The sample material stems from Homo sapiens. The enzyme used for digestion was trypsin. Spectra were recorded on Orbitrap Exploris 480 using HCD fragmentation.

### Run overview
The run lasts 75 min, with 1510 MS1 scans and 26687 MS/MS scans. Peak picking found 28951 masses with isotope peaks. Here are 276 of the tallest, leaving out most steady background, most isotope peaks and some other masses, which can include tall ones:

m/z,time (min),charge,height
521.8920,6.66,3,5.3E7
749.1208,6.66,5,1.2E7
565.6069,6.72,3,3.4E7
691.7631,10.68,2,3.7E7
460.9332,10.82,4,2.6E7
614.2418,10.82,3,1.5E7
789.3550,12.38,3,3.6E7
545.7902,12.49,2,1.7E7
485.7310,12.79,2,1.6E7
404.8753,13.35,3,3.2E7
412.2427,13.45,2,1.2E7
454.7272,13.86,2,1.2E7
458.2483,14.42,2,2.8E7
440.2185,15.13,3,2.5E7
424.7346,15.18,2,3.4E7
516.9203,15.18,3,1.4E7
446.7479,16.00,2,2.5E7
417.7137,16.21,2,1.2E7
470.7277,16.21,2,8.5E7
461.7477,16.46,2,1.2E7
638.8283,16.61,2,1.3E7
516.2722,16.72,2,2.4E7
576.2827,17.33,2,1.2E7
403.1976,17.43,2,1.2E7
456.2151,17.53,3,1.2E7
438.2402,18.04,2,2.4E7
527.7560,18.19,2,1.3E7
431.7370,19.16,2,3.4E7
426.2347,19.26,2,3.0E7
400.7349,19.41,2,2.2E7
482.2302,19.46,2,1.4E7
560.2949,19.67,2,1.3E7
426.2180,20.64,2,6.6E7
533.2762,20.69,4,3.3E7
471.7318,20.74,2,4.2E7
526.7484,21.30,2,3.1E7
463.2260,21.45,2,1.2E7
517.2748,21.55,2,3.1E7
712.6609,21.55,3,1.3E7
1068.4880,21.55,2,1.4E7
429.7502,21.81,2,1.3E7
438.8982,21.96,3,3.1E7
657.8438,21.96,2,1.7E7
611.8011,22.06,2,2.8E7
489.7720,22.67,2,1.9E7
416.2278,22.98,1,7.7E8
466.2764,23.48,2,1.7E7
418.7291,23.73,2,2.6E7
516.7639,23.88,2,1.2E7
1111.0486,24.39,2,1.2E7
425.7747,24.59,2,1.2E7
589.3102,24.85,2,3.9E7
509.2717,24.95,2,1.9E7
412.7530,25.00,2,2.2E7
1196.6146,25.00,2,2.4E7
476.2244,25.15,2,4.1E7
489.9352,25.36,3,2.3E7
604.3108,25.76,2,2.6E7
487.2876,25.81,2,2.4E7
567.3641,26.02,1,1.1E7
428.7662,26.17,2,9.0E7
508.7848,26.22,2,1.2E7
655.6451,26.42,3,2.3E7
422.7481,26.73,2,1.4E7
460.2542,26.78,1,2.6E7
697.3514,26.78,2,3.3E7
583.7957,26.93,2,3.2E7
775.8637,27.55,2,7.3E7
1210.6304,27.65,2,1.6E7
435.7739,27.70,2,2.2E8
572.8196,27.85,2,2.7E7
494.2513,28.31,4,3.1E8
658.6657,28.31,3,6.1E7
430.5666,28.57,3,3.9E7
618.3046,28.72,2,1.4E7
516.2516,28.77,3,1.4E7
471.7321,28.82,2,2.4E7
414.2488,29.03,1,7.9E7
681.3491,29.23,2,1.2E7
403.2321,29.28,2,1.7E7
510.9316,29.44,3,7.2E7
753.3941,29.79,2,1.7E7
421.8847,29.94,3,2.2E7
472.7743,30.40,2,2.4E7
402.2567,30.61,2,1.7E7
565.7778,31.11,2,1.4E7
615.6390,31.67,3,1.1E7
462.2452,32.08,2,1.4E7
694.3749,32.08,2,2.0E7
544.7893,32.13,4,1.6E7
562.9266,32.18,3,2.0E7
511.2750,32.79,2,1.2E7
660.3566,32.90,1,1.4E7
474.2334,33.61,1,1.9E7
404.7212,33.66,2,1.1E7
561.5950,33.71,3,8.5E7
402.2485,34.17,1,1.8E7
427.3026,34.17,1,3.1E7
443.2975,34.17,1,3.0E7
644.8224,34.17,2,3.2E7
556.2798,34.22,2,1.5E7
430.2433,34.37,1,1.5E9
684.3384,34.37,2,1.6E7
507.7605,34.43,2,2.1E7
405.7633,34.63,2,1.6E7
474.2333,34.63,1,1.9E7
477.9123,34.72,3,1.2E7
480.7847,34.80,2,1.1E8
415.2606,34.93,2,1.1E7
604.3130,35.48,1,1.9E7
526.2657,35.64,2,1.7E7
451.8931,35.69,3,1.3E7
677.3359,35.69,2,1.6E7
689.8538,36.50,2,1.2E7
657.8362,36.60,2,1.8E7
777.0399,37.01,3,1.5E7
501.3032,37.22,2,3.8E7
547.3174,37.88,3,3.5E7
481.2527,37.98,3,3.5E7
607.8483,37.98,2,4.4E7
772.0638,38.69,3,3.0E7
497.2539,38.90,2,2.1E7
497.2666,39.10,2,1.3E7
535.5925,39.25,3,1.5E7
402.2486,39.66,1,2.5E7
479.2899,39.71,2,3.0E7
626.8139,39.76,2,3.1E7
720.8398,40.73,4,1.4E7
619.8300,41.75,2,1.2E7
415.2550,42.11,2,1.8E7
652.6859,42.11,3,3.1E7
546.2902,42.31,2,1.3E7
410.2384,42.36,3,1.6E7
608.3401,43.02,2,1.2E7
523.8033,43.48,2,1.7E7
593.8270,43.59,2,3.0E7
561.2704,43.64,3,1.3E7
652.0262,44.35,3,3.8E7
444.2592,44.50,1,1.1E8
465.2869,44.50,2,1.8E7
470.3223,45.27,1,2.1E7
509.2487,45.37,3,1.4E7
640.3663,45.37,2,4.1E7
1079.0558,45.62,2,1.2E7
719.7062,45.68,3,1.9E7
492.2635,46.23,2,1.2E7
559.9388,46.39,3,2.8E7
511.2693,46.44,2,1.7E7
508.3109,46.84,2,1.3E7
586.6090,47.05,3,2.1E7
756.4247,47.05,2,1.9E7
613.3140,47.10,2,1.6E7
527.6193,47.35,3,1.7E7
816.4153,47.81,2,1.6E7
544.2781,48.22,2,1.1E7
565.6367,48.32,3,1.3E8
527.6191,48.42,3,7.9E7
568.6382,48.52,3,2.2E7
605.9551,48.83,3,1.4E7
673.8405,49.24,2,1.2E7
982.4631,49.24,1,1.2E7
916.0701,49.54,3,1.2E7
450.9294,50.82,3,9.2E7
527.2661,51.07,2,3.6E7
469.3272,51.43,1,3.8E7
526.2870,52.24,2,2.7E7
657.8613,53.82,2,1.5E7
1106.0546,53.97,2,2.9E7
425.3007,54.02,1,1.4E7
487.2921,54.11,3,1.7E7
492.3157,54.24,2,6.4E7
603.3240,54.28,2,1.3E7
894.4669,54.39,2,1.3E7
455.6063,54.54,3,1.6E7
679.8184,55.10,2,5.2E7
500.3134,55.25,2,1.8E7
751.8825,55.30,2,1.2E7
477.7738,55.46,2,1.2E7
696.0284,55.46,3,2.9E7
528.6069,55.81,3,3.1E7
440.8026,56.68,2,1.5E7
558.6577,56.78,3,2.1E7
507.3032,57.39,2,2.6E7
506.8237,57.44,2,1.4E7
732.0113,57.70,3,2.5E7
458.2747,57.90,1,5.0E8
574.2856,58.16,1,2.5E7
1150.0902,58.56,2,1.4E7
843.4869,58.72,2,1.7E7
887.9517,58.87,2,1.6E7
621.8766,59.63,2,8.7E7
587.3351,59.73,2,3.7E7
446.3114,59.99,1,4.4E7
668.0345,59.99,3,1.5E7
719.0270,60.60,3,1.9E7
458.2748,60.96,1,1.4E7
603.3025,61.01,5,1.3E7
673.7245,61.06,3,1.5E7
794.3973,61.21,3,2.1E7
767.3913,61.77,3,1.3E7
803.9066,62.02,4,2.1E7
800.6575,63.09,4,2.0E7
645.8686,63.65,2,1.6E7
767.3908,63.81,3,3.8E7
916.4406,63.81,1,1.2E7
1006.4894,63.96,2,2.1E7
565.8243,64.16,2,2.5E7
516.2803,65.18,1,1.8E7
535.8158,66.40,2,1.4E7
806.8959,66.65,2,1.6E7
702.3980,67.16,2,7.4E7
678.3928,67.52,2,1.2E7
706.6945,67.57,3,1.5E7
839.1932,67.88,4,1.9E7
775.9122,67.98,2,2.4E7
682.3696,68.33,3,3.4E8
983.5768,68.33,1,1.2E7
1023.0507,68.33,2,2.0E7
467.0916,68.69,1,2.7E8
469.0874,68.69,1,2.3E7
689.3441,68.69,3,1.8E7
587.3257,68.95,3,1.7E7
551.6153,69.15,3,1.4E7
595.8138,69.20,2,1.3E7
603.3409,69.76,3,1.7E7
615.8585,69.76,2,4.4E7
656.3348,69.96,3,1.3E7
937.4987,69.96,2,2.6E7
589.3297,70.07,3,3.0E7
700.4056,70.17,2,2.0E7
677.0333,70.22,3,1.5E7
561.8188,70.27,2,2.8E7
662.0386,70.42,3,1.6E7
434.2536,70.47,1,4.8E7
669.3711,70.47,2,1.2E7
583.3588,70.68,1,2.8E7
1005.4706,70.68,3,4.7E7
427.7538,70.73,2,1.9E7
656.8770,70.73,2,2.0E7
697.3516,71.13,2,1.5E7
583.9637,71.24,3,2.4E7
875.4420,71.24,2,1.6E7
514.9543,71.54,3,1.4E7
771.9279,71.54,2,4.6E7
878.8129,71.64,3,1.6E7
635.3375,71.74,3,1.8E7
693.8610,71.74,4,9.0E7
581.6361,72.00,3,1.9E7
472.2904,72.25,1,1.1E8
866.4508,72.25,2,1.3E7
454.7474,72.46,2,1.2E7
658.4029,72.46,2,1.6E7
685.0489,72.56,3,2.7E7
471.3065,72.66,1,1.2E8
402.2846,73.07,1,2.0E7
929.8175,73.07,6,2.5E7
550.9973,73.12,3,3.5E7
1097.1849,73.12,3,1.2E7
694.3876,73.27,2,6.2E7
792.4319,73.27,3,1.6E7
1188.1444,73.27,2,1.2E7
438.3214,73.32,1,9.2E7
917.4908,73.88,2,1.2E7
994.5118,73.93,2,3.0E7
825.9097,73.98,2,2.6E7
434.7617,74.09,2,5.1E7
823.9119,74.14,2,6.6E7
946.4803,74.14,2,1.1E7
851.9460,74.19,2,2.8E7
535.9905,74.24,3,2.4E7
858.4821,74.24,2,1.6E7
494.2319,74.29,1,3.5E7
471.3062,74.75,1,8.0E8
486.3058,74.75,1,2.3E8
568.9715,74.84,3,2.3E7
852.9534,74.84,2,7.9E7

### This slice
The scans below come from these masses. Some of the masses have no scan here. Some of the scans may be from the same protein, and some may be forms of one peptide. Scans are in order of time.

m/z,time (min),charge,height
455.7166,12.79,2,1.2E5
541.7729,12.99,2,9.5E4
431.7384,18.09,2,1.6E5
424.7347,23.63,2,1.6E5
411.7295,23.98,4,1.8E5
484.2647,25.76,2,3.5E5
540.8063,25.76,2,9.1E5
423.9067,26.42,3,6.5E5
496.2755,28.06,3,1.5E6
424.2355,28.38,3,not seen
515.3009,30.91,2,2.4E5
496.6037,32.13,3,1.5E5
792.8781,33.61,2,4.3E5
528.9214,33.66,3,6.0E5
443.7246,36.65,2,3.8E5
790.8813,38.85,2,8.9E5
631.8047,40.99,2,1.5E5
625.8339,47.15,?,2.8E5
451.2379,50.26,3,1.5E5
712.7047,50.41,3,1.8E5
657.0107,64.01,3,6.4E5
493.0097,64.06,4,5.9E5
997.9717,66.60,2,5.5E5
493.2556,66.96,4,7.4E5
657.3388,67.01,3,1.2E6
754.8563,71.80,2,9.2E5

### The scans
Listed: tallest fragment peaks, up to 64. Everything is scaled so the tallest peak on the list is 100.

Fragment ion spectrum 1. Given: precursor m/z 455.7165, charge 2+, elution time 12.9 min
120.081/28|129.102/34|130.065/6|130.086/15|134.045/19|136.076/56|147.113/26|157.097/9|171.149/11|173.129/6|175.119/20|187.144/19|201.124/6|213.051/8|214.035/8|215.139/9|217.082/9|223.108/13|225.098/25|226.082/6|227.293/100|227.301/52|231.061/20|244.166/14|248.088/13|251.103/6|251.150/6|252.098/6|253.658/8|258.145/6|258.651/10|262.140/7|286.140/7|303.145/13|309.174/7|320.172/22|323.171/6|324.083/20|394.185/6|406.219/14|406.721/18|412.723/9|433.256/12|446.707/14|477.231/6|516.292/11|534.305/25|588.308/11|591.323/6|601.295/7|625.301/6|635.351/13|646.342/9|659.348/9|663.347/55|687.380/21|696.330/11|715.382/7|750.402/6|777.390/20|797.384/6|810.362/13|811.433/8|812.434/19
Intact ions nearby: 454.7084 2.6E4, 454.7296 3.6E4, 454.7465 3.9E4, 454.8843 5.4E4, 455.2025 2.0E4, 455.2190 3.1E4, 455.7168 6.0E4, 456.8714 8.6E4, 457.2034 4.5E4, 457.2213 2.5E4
Best hit: YRITEND (confidence 0.95)
Protein: Apolipoprotein B-100 (APOB, P04114)
Peak annotations: {"y1": 134.05, "immonium Y": 136.08, "y2-NH3": 231.06, "y2": 248.09, "b4-H2O 2+": 258.65, "b2-NH3": 303.15, "b2": 320.17, "b5-H2O 2+": 323.17, "b3": 433.26, "b4-H2O": 516.29, "b4": 534.31, "a5": 635.35, "b5": 663.35, "b6": 777.39}

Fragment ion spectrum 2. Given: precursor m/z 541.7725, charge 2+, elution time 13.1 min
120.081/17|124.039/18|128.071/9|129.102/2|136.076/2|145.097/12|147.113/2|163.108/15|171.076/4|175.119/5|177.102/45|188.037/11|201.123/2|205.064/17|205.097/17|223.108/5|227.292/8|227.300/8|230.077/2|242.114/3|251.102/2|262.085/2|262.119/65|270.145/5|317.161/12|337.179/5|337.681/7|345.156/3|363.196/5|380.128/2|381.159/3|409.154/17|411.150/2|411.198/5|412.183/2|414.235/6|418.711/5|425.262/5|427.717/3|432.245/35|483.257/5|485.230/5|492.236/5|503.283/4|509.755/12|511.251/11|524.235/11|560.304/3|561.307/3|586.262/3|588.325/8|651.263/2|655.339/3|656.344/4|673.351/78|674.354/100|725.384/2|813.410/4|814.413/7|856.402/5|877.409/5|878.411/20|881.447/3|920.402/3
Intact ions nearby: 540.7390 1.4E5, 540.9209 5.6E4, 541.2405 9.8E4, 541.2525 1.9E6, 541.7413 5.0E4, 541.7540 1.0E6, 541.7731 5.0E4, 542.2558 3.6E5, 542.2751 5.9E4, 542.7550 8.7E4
Best hit: LDEHYHIR (confidence 0.90)
Protein: Apolipoprotein B-100 (APOB, P04114)
Peak annotations: {"immonium Y": 136.08, "y1": 175.12, "a2": 201.12, "y5 2+": 363.20, "y6-H2O 2+": 418.71, "y3": 425.26, "y6 2+": 427.72, "y7 2+": 485.23, "y4": 588.33, "y5": 725.38}

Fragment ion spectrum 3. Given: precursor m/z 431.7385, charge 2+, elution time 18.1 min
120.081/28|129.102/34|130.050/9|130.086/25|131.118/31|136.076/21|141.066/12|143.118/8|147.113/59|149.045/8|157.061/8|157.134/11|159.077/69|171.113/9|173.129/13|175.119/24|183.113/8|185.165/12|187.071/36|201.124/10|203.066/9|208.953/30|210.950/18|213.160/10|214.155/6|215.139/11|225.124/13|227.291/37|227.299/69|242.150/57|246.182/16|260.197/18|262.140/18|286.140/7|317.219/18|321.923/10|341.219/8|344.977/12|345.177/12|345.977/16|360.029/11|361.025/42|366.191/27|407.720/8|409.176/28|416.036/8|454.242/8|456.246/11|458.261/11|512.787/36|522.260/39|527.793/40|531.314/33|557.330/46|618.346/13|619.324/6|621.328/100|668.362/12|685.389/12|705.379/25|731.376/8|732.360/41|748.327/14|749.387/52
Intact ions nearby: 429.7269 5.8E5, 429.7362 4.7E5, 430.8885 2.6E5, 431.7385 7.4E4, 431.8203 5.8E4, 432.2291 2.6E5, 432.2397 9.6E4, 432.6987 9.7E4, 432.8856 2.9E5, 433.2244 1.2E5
Best hit: IQVLM(+15.99)DK (confidence 0.99)
Protein: Apolipoprotein B-100 (APOB, P04114)
Peak annotations: {"y1-H2O": 129.10, "y1-NH3": 130.09, "y1": 147.11, "a2": 214.16, "b2-NH3": 225.12, "b2": 242.15, "y2": 262.14, "b3": 341.22, "y3-CH4SO": 345.18, "y6-H2O 2+": 366.19, "y3": 409.18, "y4-CH4SO": 458.26, "y4": 522.26, "y5-CH4SO": 557.33, "y5": 621.33, "y6-CH4SO": 685.39, "y6-H2O": 731.38, "y6-NH3": 732.36, "y6": 749.39}

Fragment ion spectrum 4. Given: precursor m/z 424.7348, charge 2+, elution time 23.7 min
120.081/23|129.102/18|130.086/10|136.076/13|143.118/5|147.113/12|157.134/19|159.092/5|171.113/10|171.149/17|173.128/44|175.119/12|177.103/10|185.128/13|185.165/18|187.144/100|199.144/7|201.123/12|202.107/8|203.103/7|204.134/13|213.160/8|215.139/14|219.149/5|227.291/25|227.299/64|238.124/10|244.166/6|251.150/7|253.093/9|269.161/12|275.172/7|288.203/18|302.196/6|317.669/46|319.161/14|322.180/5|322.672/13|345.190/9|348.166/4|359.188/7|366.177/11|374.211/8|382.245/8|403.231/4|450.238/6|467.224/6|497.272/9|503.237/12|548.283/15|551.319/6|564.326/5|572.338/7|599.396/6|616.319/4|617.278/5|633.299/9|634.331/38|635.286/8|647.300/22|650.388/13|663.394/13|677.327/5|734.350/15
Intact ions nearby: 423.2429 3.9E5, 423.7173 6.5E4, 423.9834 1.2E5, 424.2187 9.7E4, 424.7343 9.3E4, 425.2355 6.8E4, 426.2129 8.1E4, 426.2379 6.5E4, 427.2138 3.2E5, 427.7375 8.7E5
Best hit: TIHDLHL (confidence 0.99)
Protein: Apolipoprotein B-100 (APOB, P04114)
Peak annotations: {"a2": 187.14, "b2": 215.14, "y2-H2O": 251.15, "y2": 269.16, "y5 2+": 317.67, "b6 2+": 359.19, "internal IHD": 366.18, "y6 2+": 374.21, "y3": 382.25, "b4": 467.22, "y4": 497.27, "internal HDLH": 503.24, "y5-H2O": 616.32, "y5": 634.33}

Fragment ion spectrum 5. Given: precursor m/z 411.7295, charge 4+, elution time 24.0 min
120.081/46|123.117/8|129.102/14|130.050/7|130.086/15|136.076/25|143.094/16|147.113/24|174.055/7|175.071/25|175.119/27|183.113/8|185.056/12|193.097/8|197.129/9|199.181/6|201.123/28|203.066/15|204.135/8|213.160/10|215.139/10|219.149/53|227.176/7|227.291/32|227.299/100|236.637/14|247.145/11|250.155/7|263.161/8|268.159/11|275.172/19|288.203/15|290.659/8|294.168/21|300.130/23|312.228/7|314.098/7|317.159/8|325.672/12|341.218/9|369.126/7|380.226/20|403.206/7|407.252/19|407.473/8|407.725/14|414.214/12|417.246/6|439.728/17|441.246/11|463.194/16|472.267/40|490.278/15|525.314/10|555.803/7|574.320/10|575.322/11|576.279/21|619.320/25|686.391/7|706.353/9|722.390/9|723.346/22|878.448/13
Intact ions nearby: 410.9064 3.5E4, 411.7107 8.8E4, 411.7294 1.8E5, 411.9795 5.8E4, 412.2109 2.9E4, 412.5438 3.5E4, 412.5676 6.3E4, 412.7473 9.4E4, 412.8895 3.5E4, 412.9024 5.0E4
Best hit: RHIQN(+0.98)IDIQHLAGK (confidence 0.95)
Protein: Apolipoprotein B-100 (APOB, P04114)
Peak annotations: {"y1-H2O": 129.10, "y1-NH3": 130.09, "y1": 147.11, "y2": 204.14, "y5 2+": 263.16, "b4 2+": 268.16, "y3": 275.17, "b2": 294.17, "b5-NH3 2+": 317.16, "b5 2+": 325.67, "b3": 407.25, "precursor-NH3 4+": 407.47, "precursor-NH3 4+ M+1": 407.73, "b7 2+": 439.73, "y8 2+": 441.25, "y5": 525.31, "b7": 878.45}

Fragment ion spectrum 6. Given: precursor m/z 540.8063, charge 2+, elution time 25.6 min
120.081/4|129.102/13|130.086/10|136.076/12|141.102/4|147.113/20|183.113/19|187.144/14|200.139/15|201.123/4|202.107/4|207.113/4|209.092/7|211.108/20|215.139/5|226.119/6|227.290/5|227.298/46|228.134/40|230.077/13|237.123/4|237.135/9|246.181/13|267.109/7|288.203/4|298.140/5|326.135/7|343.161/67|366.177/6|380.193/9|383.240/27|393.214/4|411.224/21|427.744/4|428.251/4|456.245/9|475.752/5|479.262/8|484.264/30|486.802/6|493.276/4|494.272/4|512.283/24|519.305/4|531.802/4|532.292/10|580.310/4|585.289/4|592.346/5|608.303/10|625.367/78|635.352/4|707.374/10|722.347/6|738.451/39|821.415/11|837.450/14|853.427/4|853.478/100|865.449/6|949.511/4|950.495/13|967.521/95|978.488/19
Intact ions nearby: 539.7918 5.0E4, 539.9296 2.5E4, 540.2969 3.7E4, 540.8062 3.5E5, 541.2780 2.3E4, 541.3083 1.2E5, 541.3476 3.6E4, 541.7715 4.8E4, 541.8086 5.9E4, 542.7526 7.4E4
Best hit: INDILEHVK (confidence 0.99)
Protein: Apolipoprotein B-100 (APOB, P04114)
Peak annotations: {"y1-H2O": 129.10, "y1-NH3": 130.09, "y1": 147.11, "a2": 200.14, "b2-NH3": 211.11, "b2": 228.13, "internal ND": 230.08, "internal HV": 237.14, "y2": 246.18, "internal EH": 267.11, "b3-NH3": 326.14, "b3": 343.16, "internal EHV": 366.18, "internal LEH": 380.19, "y3": 383.24, "a4": 428.25, "b4": 456.25, "y8-NH3 2+": 475.75, "internal LEHV": 479.26, "y8 2+": 484.26, "internal ILEH": 493.28, "y4-H2O": 494.27, "y4": 512.28, "precursor-H2O 2+": 531.80, "precursor-NH3 2+": 532.29, "y5": 625.37, "y6": 738.45, "y7": 853.48, "y8-H2O": 949.51, "y8-NH3": 950.50, "y8": 967.52}

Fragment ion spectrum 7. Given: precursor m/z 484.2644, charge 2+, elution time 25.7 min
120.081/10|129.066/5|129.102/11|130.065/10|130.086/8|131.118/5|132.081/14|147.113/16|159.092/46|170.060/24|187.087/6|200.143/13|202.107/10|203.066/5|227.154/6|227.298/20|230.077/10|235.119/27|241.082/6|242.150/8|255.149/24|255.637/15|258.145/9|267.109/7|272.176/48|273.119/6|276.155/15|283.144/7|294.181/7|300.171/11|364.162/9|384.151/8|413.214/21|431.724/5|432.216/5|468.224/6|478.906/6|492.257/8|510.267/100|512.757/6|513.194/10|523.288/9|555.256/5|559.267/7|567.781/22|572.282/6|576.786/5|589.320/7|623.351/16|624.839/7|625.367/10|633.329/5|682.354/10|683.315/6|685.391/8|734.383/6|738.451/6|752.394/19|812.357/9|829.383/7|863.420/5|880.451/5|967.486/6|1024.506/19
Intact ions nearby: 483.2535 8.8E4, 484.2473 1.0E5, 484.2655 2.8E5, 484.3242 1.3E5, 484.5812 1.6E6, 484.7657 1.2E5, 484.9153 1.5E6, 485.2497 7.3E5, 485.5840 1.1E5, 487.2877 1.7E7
Relative to scan 6, the neutral mass is about 113.08 Da lighter. The two peak together, so the shorter may have broken off the longer in the ion source. Shared peaks include scan 6's y1, y5 and y6. Moved by the same mass: scan 6's b3 to 230.08 (b2 here).
Best hit: NDILEHVK (confidence 0.50)
Protein: Apolipoprotein B-100 (APOB, P04114), if the peptide is right
Peak annotations: {"y1-H2O": 129.10, "y1-NH3": 130.09, "y1": 147.11, "b2": 230.08, "y5": 625.37, "y6": 738.45}

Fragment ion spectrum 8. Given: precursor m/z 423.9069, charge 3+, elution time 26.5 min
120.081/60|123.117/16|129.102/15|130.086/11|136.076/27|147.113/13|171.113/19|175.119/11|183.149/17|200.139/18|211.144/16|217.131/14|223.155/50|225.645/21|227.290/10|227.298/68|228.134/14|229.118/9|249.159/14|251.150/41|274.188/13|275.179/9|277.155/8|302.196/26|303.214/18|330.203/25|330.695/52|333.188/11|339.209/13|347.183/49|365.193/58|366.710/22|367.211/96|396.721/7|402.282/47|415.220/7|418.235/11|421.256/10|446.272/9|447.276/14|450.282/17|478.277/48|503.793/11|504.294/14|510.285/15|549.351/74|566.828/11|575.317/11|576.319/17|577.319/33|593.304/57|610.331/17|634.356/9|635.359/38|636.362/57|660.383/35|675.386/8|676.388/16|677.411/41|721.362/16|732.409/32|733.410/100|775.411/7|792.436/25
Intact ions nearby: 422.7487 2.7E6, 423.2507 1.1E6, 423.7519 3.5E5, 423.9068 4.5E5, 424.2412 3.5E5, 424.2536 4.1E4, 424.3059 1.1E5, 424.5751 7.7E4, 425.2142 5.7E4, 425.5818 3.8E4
Best hit: HINIDQFVRK (confidence 0.99)
Protein: Apolipoprotein B-100 (APOB, P04114)
Peak annotations: {"immonium F": 120.08, "y1-H2O": 129.10, "y1-NH3": 130.09, "y1": 147.11, "internal IN-CO": 200.14, "a2": 223.16, "internal IN": 228.13, "internal ID": 229.12, "b2": 251.15, "y4 2+": 275.18, "y2": 303.21, "y5-NH3 2+": 330.70, "y5 2+": 339.21, "b3-H2O": 347.18, "b3": 365.19, "y6 2+": 396.72, "y3": 402.28, "precursor-NH3 3+": 418.24, "a4": 450.28, "b4": 478.28, "y8 2+": 510.29, "y4": 549.35, "y9 2+": 566.83, "b5": 593.30, "precursor 2+": 635.36, "y5-NH3": 660.38, "y5": 677.41, "b6": 721.36, "y6-NH3": 775.41, "y6": 792.44}

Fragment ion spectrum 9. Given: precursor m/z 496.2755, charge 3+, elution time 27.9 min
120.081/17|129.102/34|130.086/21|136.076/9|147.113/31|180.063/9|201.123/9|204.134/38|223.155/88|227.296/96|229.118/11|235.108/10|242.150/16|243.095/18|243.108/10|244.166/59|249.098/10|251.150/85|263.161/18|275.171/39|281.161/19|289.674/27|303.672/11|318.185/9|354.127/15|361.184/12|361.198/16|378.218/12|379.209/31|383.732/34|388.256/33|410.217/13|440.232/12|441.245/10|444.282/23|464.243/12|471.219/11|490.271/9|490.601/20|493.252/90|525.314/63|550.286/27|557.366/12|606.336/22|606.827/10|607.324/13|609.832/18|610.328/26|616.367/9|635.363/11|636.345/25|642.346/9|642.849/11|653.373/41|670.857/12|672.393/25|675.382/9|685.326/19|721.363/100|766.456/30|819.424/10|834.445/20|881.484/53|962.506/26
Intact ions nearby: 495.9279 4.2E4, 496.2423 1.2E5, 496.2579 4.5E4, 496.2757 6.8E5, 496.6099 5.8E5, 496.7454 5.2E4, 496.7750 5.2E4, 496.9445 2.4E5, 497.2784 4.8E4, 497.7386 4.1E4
Against scan 5, this peptide measures about 157.08 Da lighter. The peaks in common include scan 5's y1, y2, y3, y5, y5 2+ and y8 2+. Shifted by that mass, divided by the ion's charge: scan 5's b7 to 721.36 (b6 here), b7 2+ to 361.18 (b6 2+ here).
Best hit: HIQNIDIQHLAGK (confidence 0.99)
Protein: Apolipoprotein B-100 (APOB, P04114)
Peak annotations: {"y1-H2O": 129.10, "y1-NH3": 130.09, "y1": 147.11, "internal ID-CO": 201.12, "y2": 204.13, "a2": 223.16, "internal ID": 229.12, "internal IQ": 242.15, "internal QN": 243.11, "b2": 251.15, "y5 2+": 263.16, "y3": 275.17, "b5 2+": 303.67, "b6 2+": 361.18, "b3-H2O": 361.20, "b3": 379.21, "y7 2+": 383.73, "y4": 388.26, "y8 2+": 441.25, "internal QNID": 471.22, "precursor-H2O 3+": 490.27, "precursor-NH3 3+": 490.60, "b4": 493.25, "y5": 525.31, "b9 2+": 550.29, "b5": 606.34, "b10 2+": 606.83, "b10 2+ M+1": 607.32, "y11-H2O 2+": 609.83, "y11-NH3 2+": 610.33, "y6-NH3": 636.35, "b11 2+": 642.35, "b11 2+ M+1": 642.85, "y6": 653.37, "b12 2+": 670.86, "y12 2+": 675.38, "b6": 721.36, "y7": 766.46, "b7": 834.45, "y8": 881.48, "b8": 962.51}
Probably co-isolated: GDM(+15.99)DISLPK/2 at m/z 496.24, with y2 244.17, y4 444.28, y5 557.37, y6 672.39, y7 819.42

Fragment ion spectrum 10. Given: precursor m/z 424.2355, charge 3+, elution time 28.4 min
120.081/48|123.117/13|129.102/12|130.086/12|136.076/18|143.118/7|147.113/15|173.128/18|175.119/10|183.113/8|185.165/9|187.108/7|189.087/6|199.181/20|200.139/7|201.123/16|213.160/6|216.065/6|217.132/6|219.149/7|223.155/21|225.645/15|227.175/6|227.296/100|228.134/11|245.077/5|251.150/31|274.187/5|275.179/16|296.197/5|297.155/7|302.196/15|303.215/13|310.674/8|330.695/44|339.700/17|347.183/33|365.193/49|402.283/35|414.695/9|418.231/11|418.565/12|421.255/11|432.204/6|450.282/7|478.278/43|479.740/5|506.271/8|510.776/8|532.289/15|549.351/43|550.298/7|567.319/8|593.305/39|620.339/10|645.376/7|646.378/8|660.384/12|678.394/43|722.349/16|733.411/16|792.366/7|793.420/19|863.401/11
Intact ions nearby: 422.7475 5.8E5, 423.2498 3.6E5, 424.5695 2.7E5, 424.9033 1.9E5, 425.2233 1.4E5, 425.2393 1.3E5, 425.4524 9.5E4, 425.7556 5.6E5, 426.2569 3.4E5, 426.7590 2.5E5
Relative to scan 8, this peptide measures about 0.99 Da heavier. Recurring here: scan 8's b3, b4, b5, y1, y2, y3, y4 and y4 2+. Moved by the same mass, divided by the ion's charge: scan 8's b6 to 722.35, y5 to 678.39, y5 2+ to 339.70, y6 to 793.42, y8 2+ to 510.78.
Best hit: HINIDQ(+0.98)FVRK (confidence 0.99)
Protein: Apolipoprotein B-100 (APOB, P04114)
Peak annotations: {"immonium F": 120.08, "y1-H2O": 129.10, "y1-NH3": 130.09, "y1": 147.11, "internal IN-CO": 200.14, "a2": 223.16, "internal IN": 228.13, "internal DQ(+0.98)": 245.08, "b2": 251.15, "y4 2+": 275.18, "b5 2+": 297.16, "y2": 303.22, "y5 2+": 339.70, "b3-H2O": 347.18, "b3": 365.19, "y3": 402.28, "precursor-H2O 3+": 418.23, "precursor-H2O 3+ M+1": 418.57, "a4": 450.28, "b4": 478.28, "y8 2+": 510.78, "internal Q(+0.98)FVR": 532.29, "y4": 549.35, "y9 2+": 567.32, "b5": 593.31, "y5": 678.39, "b6": 722.35, "y6": 793.42}

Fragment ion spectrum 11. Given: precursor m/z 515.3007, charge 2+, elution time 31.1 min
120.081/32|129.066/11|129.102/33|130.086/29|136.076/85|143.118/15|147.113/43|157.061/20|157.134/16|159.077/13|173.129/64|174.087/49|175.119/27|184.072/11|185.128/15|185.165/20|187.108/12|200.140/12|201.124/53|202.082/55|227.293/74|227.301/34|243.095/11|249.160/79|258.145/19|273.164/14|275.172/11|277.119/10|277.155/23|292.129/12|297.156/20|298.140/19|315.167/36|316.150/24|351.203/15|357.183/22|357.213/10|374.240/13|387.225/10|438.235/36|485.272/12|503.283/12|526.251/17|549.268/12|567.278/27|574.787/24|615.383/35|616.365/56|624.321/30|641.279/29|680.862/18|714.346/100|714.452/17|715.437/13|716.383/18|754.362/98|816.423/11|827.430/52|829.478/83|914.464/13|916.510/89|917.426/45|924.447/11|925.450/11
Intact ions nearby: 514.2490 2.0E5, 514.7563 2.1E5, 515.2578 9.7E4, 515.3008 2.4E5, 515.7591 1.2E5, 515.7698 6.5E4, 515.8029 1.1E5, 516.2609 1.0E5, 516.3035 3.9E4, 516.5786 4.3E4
Best hit: LSNVLQ(+0.98)QVK (confidence 0.95)
Protein: Apolipoprotein B-100 (APOB, P04114)
Peak annotations: {"y1-H2O": 129.10, "y1-NH3": 130.09, "y1": 147.11, "a2": 173.13, "b2": 201.12, "b3-H2O": 297.16, "b3-NH3": 298.14, "b3": 315.17, "y3-NH3": 357.21, "y3": 374.24, "y4-H2O": 485.27, "y4": 503.28, "y5": 616.37, "y6": 715.44, "y7": 829.48, "y8": 916.51}

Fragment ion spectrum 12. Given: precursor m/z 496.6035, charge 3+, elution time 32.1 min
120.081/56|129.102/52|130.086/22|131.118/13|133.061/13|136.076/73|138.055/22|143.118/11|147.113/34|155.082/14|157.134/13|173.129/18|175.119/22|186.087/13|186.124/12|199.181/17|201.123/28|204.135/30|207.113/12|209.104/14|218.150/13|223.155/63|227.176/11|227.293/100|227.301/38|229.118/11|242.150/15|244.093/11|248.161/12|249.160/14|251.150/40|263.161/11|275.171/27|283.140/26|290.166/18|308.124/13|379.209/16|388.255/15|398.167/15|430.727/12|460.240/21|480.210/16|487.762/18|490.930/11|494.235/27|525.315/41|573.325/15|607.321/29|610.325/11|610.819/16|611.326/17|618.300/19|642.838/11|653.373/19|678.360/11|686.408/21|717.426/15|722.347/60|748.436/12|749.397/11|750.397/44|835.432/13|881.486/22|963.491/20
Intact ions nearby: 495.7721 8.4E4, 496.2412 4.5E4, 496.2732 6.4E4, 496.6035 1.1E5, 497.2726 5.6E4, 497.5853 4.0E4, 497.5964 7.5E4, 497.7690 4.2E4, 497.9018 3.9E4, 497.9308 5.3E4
Against scan 9, this peptide measures about 0.98 Da heavier. The peaks in common include that scan's y1, y2, y3, y4, y5, y5 2+, y6 and y8. Shifted by that mass: that scan's b4 to 494.24, b5 to 607.32, b6 to 722.35, b7 to 835.43, b8 to 963.49.
Best hit: HIQN(+0.98)IDIQHLAGK (confidence 0.95)
Protein: Apolipoprotein B-100 (APOB, P04114)
Peak annotations: {"y1-H2O": 129.10, "y1-NH3": 130.09, "y1": 147.11, "y2-H2O": 186.12, "y2": 204.14, "a2": 223.16, "internal LAG": 242.15, "b2": 251.15, "y5 2+": 263.16, "y3": 275.17, "b3": 379.21, "y4": 388.26, "precursor-NH3 3+": 490.93, "b4": 494.24, "y5": 525.32, "b5": 607.32, "y11-H2O 2+": 610.33, "y11-NH3 2+": 610.82, "y11-NH3 2+ M+1": 611.33, "b11 2+": 642.84, "y6": 653.37, "b6": 722.35, "b7": 835.43, "y8": 881.49, "b8": 963.49}

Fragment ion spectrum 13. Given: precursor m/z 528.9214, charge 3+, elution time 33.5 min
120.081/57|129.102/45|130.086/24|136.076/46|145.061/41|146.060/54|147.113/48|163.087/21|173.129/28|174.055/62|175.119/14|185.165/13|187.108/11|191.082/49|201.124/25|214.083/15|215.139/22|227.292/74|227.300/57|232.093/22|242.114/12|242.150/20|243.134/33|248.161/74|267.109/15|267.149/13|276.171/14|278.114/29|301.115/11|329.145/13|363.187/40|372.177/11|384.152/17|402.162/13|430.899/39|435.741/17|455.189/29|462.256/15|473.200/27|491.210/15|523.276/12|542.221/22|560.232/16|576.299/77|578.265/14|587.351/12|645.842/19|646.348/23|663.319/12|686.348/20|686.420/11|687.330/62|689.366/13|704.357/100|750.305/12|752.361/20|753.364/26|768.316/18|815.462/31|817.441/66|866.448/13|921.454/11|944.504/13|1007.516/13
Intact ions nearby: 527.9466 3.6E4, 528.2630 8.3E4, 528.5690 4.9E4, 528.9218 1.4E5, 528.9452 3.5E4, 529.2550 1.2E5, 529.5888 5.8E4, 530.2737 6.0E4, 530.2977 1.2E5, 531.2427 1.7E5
Best hit: SGSSTASW(+3.99)IQNVDTK (confidence 0.90)
Protein: Apolipoprotein B-100 (APOB, P04114)
Peak annotations: {"y1-H2O": 129.10, "y1-NH3": 130.09, "b2": 145.06, "y1": 147.11, "b3-H2O": 214.08, "b3": 232.09, "internal IQ": 242.15, "y2": 248.16, "internal SW(+3.99)": 278.11, "b4-H2O": 301.12, "internal NVD": 329.15, "y3": 363.19, "b5-H2O": 402.16, "y4": 462.26, "b6-H2O": 473.20, "b6": 491.21, "b7-H2O": 560.23, "y5": 576.30, "y6-H2O": 686.35, "y6-NH3": 687.33, "y6": 704.36, "b8-H2O": 750.31, "b8": 768.32, "y7": 817.44, "y8": 1007.52}

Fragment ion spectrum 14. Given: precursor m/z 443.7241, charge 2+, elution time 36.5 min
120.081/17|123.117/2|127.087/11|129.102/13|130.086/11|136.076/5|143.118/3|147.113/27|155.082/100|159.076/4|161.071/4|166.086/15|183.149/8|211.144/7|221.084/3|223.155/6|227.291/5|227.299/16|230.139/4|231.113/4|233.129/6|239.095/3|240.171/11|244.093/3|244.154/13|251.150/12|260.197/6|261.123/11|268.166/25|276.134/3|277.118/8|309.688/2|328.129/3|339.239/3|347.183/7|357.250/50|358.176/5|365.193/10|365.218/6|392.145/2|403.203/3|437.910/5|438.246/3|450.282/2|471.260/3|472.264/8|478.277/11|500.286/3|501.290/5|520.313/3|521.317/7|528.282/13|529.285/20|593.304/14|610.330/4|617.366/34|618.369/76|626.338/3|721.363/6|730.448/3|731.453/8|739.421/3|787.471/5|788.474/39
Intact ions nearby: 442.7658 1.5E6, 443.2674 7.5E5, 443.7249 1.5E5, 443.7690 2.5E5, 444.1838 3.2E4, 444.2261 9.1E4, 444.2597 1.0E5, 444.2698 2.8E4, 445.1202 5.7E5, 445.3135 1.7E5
Relative to scan 8, this peptide measures about 383.27 Da lighter. The peaks in common include that scan's b2, b3, b4, b5 and b6. Moved by the same mass: that scan's y4 to 166.09 (y1 here).
Best hit: HINIDQF (confidence 0.75)
Protein: Apolipoprotein B-100 (APOB, P04114), if the peptide is right
Peak annotations: {"immonium F": 120.08, "y1": 166.09, "a2": 223.16, "b2": 251.15, "y2-H2O": 276.13, "y2-NH3": 277.12, "b3-H2O": 347.18, "b3": 365.19, "y3-NH3": 392.15, "a4": 450.28, "b4": 478.28, "b5": 593.30, "b6": 721.36}

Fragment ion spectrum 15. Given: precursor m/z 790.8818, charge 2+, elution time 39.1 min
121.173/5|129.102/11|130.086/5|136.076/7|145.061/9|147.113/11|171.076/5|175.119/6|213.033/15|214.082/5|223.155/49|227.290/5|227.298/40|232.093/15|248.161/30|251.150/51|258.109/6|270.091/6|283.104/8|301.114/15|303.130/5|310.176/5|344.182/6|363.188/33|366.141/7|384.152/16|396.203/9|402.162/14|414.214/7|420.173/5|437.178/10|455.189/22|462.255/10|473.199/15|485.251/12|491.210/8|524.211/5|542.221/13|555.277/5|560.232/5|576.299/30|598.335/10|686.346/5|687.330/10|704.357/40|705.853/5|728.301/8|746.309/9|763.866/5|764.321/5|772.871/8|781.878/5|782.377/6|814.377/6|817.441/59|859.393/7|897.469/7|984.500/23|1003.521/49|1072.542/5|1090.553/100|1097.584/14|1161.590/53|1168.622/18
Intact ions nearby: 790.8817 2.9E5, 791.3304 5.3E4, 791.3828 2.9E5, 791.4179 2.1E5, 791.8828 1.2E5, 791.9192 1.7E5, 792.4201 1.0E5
Relative to scan 13, the neutral mass is about 3.99 Da lighter. Recurring here: scan 13's b6, y1, y2, y3, y4, y5, y6 and y7. Shifted by that mass: that scan's b8 to 764.32, y8 to 1003.52.
Best hit: SGSSTASWIQNVDTK (confidence 0.99)
Protein: Apolipoprotein B-100 (APOB, P04114)
Peak annotations: {"y1-H2O": 129.10, "y1-NH3": 130.09, "b2": 145.06, "y1": 147.11, "b3-H2O": 214.08, "b3": 232.09, "y2": 248.16, "b4-H2O": 301.11, "y3": 363.19, "b5-H2O": 402.16, "b5": 420.17, "y4": 462.26, "b6-H2O": 473.20, "b6": 491.21, "b7-H2O": 560.23, "y5": 576.30, "y6-H2O": 686.35, "y6-NH3": 687.33, "y6": 704.36, "b8-H2O": 746.31, "b8": 764.32, "precursor-H2O 2+": 781.88, "precursor-H2O 2+ M+1": 782.38, "y7": 817.44, "b9-H2O": 859.39, "y8": 1003.52, "y9-H2O": 1072.54, "y9": 1090.55, "y10": 1161.59}
Probably co-isolated: HIYAISSAALSASYK/2 at m/z 791.42, with b2 251.15, y2 310.18, b3 414.21, b4 485.25, y5 555.28, b5 598.34, y9 897.47, y10 984.50, y11 1097.58, y12 1168.62

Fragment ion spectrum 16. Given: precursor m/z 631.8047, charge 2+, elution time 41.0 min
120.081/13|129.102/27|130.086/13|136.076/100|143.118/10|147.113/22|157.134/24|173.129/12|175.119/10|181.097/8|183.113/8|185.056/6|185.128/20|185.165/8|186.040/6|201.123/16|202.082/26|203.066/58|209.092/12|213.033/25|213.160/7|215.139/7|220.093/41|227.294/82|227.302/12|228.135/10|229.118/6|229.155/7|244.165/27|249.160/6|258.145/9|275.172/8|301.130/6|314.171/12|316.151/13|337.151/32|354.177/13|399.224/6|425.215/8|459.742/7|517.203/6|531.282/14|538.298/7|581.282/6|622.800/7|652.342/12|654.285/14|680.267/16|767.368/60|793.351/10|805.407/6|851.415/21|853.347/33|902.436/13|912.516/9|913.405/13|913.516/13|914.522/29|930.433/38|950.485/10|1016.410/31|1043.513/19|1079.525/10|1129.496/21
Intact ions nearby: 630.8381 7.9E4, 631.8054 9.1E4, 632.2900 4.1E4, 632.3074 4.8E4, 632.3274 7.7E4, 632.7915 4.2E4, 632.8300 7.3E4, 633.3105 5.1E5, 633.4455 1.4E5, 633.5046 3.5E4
Best hit: LPQQANDYLNS (confidence 0.99)
Protein: Apolipoprotein B-100 (APOB, P04114)
Peak annotations: {"immonium Y": 136.08, "y2-H2O": 202.08, "y2-NH3": 203.07, "y2": 220.09, "y3-NH3": 316.15, "internal PQQ": 354.18, "internal PQQA": 425.22, "b5": 538.30, "precursor-H2O 2+": 622.80, "b6": 652.34, "internal PQQAND": 654.29, "b7": 767.37, "a8": 902.44, "b8-NH3": 913.41, "b8": 930.43, "b9": 1043.51}

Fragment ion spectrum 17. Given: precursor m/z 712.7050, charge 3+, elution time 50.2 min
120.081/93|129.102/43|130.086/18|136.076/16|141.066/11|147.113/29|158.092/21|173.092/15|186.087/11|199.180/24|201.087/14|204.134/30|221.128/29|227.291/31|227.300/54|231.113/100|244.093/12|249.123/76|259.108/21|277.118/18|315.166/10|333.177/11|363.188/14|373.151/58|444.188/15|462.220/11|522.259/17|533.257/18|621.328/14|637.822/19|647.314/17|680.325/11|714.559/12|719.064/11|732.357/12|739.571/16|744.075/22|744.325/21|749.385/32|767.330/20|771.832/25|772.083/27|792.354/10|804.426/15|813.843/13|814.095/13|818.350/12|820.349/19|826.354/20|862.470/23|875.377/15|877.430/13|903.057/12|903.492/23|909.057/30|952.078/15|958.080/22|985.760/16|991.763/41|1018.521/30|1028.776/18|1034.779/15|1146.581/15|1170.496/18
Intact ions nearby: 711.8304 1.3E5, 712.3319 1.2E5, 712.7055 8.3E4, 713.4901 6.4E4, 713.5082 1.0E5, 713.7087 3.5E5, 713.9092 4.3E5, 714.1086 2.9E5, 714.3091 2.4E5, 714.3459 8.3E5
Against scan 3, the neutral mass is about 1273.63 Da heavier. Shared peaks include scan 3's y1, y4, y5 and y6.
Best hit: LIERYEVDQQIQVLM(+15.99)DK (confidence 0.99)
Protein: Apolipoprotein B-100 (APOB, P04114)
Peak annotations: {"y1-H2O": 129.10, "y1-NH3": 130.09, "immonium Y": 136.08, "y1": 147.11, "a2": 199.18, "y4": 522.26, "y5": 621.33, "b10 2+": 637.82, "y6-NH3": 732.36, "y6": 749.39, "b6": 804.43, "y7": 862.47, "b7": 903.49, "b8": 1018.52, "b9": 1146.58}

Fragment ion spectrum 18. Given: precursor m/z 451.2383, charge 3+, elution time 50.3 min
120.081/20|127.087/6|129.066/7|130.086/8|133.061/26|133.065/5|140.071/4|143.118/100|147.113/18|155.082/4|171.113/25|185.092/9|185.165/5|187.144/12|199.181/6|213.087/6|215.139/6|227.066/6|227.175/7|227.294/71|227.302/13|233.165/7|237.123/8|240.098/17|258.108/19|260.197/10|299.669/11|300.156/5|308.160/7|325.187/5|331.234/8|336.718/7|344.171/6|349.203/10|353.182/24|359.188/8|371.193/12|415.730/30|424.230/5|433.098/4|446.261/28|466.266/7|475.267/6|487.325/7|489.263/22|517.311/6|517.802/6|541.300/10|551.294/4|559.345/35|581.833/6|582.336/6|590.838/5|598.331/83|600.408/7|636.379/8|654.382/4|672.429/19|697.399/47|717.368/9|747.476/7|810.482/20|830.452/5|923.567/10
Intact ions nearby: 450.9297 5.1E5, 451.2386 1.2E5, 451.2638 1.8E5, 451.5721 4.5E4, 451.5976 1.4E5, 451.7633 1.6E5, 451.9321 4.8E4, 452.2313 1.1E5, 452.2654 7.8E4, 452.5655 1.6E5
Best hit: TIHDLHLFIEN (confidence 0.60)
Protein: Apolipoprotein B-100 (APOB, P04114), if the peptide is right
Peak annotations: {"immonium F": 120.08, "y1": 133.06, "a2": 187.14, "b2": 215.14, "b6 2+": 359.19, "b7 2+": 415.73, "b8 2+": 489.26, "b6": 717.37, "b7": 830.45}

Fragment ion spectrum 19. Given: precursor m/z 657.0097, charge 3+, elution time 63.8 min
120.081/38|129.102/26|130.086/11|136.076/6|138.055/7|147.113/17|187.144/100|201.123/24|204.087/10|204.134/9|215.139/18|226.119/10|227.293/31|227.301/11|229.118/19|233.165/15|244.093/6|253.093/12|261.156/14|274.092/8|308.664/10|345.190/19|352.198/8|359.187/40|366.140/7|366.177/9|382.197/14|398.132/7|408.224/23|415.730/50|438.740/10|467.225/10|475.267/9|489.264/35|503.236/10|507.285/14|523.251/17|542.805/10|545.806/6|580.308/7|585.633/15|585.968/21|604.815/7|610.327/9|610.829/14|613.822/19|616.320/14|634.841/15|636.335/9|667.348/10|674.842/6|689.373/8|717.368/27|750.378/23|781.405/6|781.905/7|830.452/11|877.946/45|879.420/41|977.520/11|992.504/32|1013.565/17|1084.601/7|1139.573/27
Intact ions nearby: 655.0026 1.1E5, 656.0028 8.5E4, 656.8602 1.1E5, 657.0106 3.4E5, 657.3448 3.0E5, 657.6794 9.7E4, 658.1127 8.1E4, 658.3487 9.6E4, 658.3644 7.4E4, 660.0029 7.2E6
Against scan 4, this peptide measures about 1120.55 Da heavier. Recurring here: scan 4's b2, b4 and b6 2+. Shifted by that mass, divided by the ion's charge: that scan's y5 2+ to 877.95 (y14 2+ here).
Best hit: TIHDLHLFIENIDFNK (confidence 0.99)
Protein: Apolipoprotein B-100 (APOB, P04114)
Peak annotations: {"immonium F": 120.08, "y1-H2O": 129.10, "y1-NH3": 130.09, "y1": 147.11, "a2": 187.14, "internal DL-CO": 201.12, "b2": 215.14, "internal DL": 229.12, "internal EN": 244.09, "internal HD": 253.09, "y2": 261.16, "b3": 352.20, "b6 2+": 359.19, "internal IHD": 366.18, "y3": 408.22, "b7 2+": 415.73, "b4": 467.23, "b8 2+": 489.26, "internal HDLH": 503.24, "y4": 523.25, "b9 2+": 545.81, "b5": 580.31, "y14 3+": 585.63, "y14 3+ M+1": 585.97, "b10 2+": 610.33, "y5": 636.34, "b11 2+": 667.35, "a6": 689.37, "b6": 717.37, "y6": 750.38, "b13 2+": 781.41, "b13 2+ M+1": 781.91, "b7": 830.45, "y14 2+": 877.95, "y7": 879.42, "b8": 977.52, "y8": 992.50, "y9": 1139.57}

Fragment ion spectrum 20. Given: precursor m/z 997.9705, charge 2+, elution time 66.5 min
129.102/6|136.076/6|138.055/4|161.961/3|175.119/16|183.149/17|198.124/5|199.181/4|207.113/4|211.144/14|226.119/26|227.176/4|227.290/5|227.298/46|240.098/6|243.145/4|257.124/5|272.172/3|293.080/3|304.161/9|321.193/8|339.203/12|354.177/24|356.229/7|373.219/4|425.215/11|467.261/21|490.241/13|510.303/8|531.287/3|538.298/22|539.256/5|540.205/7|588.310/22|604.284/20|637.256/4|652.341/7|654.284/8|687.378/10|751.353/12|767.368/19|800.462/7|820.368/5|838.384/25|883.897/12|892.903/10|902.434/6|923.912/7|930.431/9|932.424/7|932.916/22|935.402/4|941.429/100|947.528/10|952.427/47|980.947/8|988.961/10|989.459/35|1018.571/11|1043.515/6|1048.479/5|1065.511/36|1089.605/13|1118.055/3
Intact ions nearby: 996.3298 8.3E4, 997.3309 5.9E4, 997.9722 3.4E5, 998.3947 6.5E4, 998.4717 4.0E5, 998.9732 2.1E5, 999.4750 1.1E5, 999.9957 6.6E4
Compared with scan 16, this peptide measures about 732.33 Da heavier. The peaks in common include scan 16's b5, b6, b7, b8 and b9. Moved by the same mass: scan 16's y2 to 952.43 (y7 here).
Best hit: LPQQANDYLNSFNWER (confidence 0.99)
Protein: Apolipoprotein B-100 (APOB, P04114)
Peak annotations: {"immonium Y": 136.08, "y1": 175.12, "a2": 183.15, "internal PQ-CO": 198.12, "b2": 211.14, "internal PQ": 226.12, "internal QQ": 257.12, "y2": 304.16, "b3-H2O": 321.19, "b3": 339.20, "internal PQQ": 354.18, "internal PQQA": 425.22, "b4": 467.26, "y3": 490.24, "a5": 510.30, "b5": 538.30, "internal PQQAN": 539.26, "y4": 604.28, "b6": 652.34, "internal PQQAND": 654.28, "y5": 751.35, "b7": 767.37, "y6-H2O": 820.37, "y6": 838.38, "y14-H2O 2+": 883.90, "y14 2+": 892.90, "a8": 902.43, "b8": 930.43, "y15-H2O 2+": 932.42, "y15-NH3 2+": 932.92, "y7-NH3": 935.40, "y15 2+": 941.43, "y7": 952.43, "precursor-H2O 2+": 988.96, "precursor-NH3 2+": 989.46, "b9": 1043.52, "y8-NH3": 1048.48, "y8": 1065.51}

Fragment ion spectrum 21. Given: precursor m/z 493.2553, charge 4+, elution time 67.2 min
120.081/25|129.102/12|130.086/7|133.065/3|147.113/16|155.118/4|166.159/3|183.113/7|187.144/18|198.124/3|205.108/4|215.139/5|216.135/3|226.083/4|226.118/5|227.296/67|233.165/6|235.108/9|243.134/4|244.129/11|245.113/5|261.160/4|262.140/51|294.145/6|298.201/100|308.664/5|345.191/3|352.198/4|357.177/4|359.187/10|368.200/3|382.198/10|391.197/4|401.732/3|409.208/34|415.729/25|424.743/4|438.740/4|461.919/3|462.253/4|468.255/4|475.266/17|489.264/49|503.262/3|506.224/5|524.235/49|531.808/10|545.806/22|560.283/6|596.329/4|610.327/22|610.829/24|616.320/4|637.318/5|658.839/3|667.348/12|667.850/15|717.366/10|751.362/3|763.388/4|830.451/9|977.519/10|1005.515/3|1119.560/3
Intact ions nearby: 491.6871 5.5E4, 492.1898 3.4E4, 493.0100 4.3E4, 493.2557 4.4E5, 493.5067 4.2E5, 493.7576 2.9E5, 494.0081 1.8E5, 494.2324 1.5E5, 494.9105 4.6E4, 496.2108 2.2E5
Relative to scan 19, this peptide measures about 0.98 Da heavier. Recurring here: that scan's b7, b7 2+, b8, b8 2+, b9 2+, b10 2+, b11 2+ and y1. Moved by the same mass: scan 19's y2 to 262.14, y3 to 409.21, y4 to 524.24, y5 to 637.32, y6 to 751.36.
Best hit: TIHDLHLFIENIDFN(+0.98)K (confidence 0.99)
Protein: Apolipoprotein B-100 (APOB, P04114)
Peak annotations: {"immonium F": 120.08, "y1-H2O": 129.10, "y1-NH3": 130.09, "y1": 147.11, "a2": 187.14, "y3 2+": 205.11, "b2": 215.14, "internal LF-CO": 233.17, "internal IE": 243.13, "y2-H2O": 244.13, "y2-NH3": 245.11, "internal LF": 261.16, "y2": 262.14, "b3": 352.20, "internal IEN": 357.18, "b6 2+": 359.19, "y3-H2O": 391.20, "y3": 409.21, "b7 2+": 415.73, "b8 2+": 489.26, "y4-H2O": 506.22, "y4": 524.24, "b9 2+": 545.81, "b10 2+": 610.33, "b10 2+ M+1": 610.83, "y5": 637.32, "b11-NH3 2+": 658.84, "b11 2+": 667.35, "b11 2+ M+1": 667.85, "b6": 717.37, "y6": 751.36, "b7": 830.45, "b8": 977.52}

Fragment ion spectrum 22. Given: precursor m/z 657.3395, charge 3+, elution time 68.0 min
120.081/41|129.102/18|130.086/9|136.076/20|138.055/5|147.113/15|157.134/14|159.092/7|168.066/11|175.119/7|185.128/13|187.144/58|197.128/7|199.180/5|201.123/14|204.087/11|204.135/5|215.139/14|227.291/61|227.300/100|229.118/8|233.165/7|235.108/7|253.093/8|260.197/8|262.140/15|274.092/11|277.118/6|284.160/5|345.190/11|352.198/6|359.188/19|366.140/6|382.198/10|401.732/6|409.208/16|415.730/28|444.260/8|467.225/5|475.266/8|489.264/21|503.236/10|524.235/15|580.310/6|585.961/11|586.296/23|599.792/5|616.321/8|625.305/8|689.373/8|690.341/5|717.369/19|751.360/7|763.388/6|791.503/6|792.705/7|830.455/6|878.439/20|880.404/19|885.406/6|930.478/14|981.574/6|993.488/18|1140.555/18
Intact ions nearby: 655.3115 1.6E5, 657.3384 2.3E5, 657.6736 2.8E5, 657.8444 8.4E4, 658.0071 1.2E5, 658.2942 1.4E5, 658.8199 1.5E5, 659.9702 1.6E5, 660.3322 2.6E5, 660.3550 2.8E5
Same neutral mass as scan 21, at another charge. The peaks in common include scan 21's b7, b7 2+, b8 2+, y1, y2, y3, y4 and y6.
Best hit: TIHDLHLFIENIDFN(+0.98)K (confidence 0.99)
Protein: Apolipoprotein B-100 (APOB, P04114)
Peak annotations: {"immonium F": 120.08, "y1-H2O": 129.10, "y1-NH3": 130.09, "y1": 147.11, "a2": 187.14, "b2-H2O": 197.13, "internal DL-CO": 201.12, "b2": 215.14, "internal DL": 229.12, "internal HD": 253.09, "y2": 262.14, "b3": 352.20, "b6 2+": 359.19, "y3": 409.21, "b7 2+": 415.73, "b4": 467.23, "b8 2+": 489.26, "internal HDLH": 503.24, "y4": 524.24, "b5": 580.31, "y14 3+": 585.96, "y14 3+ M+1": 586.30, "a6": 689.37, "b6": 717.37, "y6": 751.36, "b7": 830.46, "y14 2+": 878.44, "y7": 880.40, "y8": 993.49, "y9": 1140.56}

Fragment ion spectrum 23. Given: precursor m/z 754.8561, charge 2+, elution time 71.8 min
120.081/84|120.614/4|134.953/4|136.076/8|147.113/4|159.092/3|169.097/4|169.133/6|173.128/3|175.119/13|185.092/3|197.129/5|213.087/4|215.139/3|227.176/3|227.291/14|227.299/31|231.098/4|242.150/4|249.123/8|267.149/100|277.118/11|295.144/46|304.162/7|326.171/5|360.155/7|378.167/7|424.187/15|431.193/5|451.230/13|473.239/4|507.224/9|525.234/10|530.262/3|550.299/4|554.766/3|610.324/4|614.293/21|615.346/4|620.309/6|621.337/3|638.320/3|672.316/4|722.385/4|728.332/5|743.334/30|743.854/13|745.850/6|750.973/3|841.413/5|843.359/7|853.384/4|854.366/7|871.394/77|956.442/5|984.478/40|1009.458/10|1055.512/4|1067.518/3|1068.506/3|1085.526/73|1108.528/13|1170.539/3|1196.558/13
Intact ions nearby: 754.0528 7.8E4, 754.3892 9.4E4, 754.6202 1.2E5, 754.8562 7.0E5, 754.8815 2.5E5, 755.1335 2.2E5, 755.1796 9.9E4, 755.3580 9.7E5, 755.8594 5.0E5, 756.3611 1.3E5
Best hit: FFETLQEYFER (confidence 0.99)
Protein: Apolipoprotein B-100 (APOB, P04114)
Peak annotations: {"immonium F": 120.08, "immonium Y": 136.08, "y1": 175.12, "internal TL-H2O": 197.13, "internal ET-H2O": 213.09, "internal TL": 215.14, "internal ET": 231.10, "internal LQ": 242.15, "internal FE-CO": 249.12, "a2": 267.15, "internal FE": 277.12, "b2": 295.14, "y2": 304.16, "internal FET-H2O": 360.16, "internal FET": 378.17, "b3": 424.19, "y3": 451.23, "b4-H2O": 507.22, "b4": 525.23, "a5": 610.32, "y4": 614.29, "b5-H2O": 620.31, "b5": 638.32, "y10-H2O 2+": 672.32, "y5": 743.33, "precursor-H2O 2+": 745.85, "y6-H2O": 853.38, "y6-NH3": 854.37, "y6": 871.39, "y7": 984.48, "y8-H2O": 1067.52, "y8-NH3": 1068.51, "y8": 1085.53, "y9-H2O": 1196.56}

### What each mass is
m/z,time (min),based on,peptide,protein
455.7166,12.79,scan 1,YRITEND,APOB
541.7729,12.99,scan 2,LDEHYHIR,APOB
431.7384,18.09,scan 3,IQVLM(+15.99)DK,APOB
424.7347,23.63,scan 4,TIHDLHL,APOB
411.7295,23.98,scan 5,RHIQN(+0.98)IDIQHLAGK,APOB
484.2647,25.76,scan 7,NDILEHVK (uncertain),"APOB, if the peptide is right"
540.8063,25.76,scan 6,INDILEHVK,APOB
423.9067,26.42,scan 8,HINIDQFVRK,APOB
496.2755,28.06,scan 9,HIQNIDIQHLAGK,APOB
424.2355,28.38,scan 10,HINIDQ(+0.98)FVRK,APOB
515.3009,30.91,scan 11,LSNVLQ(+0.98)QVK,APOB
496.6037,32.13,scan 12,HIQN(+0.98)IDIQHLAGK,APOB
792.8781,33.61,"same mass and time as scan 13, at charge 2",SGSSTASW(+3.99)IQNVDTK,APOB
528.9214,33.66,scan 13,SGSSTASW(+3.99)IQNVDTK,APOB
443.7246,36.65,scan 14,HINIDQF (uncertain),"APOB, if the peptide is right"
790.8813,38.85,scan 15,SGSSTASWIQNVDTK,APOB
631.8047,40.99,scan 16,LPQQANDYLNS,APOB
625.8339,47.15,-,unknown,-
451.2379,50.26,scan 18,TIHDLHLFIEN (uncertain),"APOB, if the peptide is right"
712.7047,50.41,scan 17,LIERYEVDQQIQVLM(+15.99)DK,APOB
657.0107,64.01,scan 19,TIHDLHLFIENIDFNK,APOB
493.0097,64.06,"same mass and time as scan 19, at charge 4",TIHDLHLFIENIDFNK,APOB
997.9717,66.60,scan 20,LPQQANDYLNSFNWER,APOB
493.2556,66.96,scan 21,TIHDLHLFIENIDFN(+0.98)K,APOB
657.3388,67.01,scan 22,TIHDLHLFIENIDFN(+0.98)K,APOB
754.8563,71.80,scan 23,FFETLQEYFER,APOB

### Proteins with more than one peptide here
- Scans 1, 2, 3, 4, 5, 6, 8, 9, 10, 11, 12, 13, 15, 16, 17, 19, 20, 21, 22 and 23: 15 peptides of Apolipoprotein B-100 (APOB, P04114). These scans cover residues 2073-2083, 2101-2110, 2118-2133, 2149-2155, 2212-2219, 2225-2255, 2271-2284, 2310-2318, 2344-2360 and 2377-2385 of its 4563 residues. Scans 7, 14 and 18 may belong here too.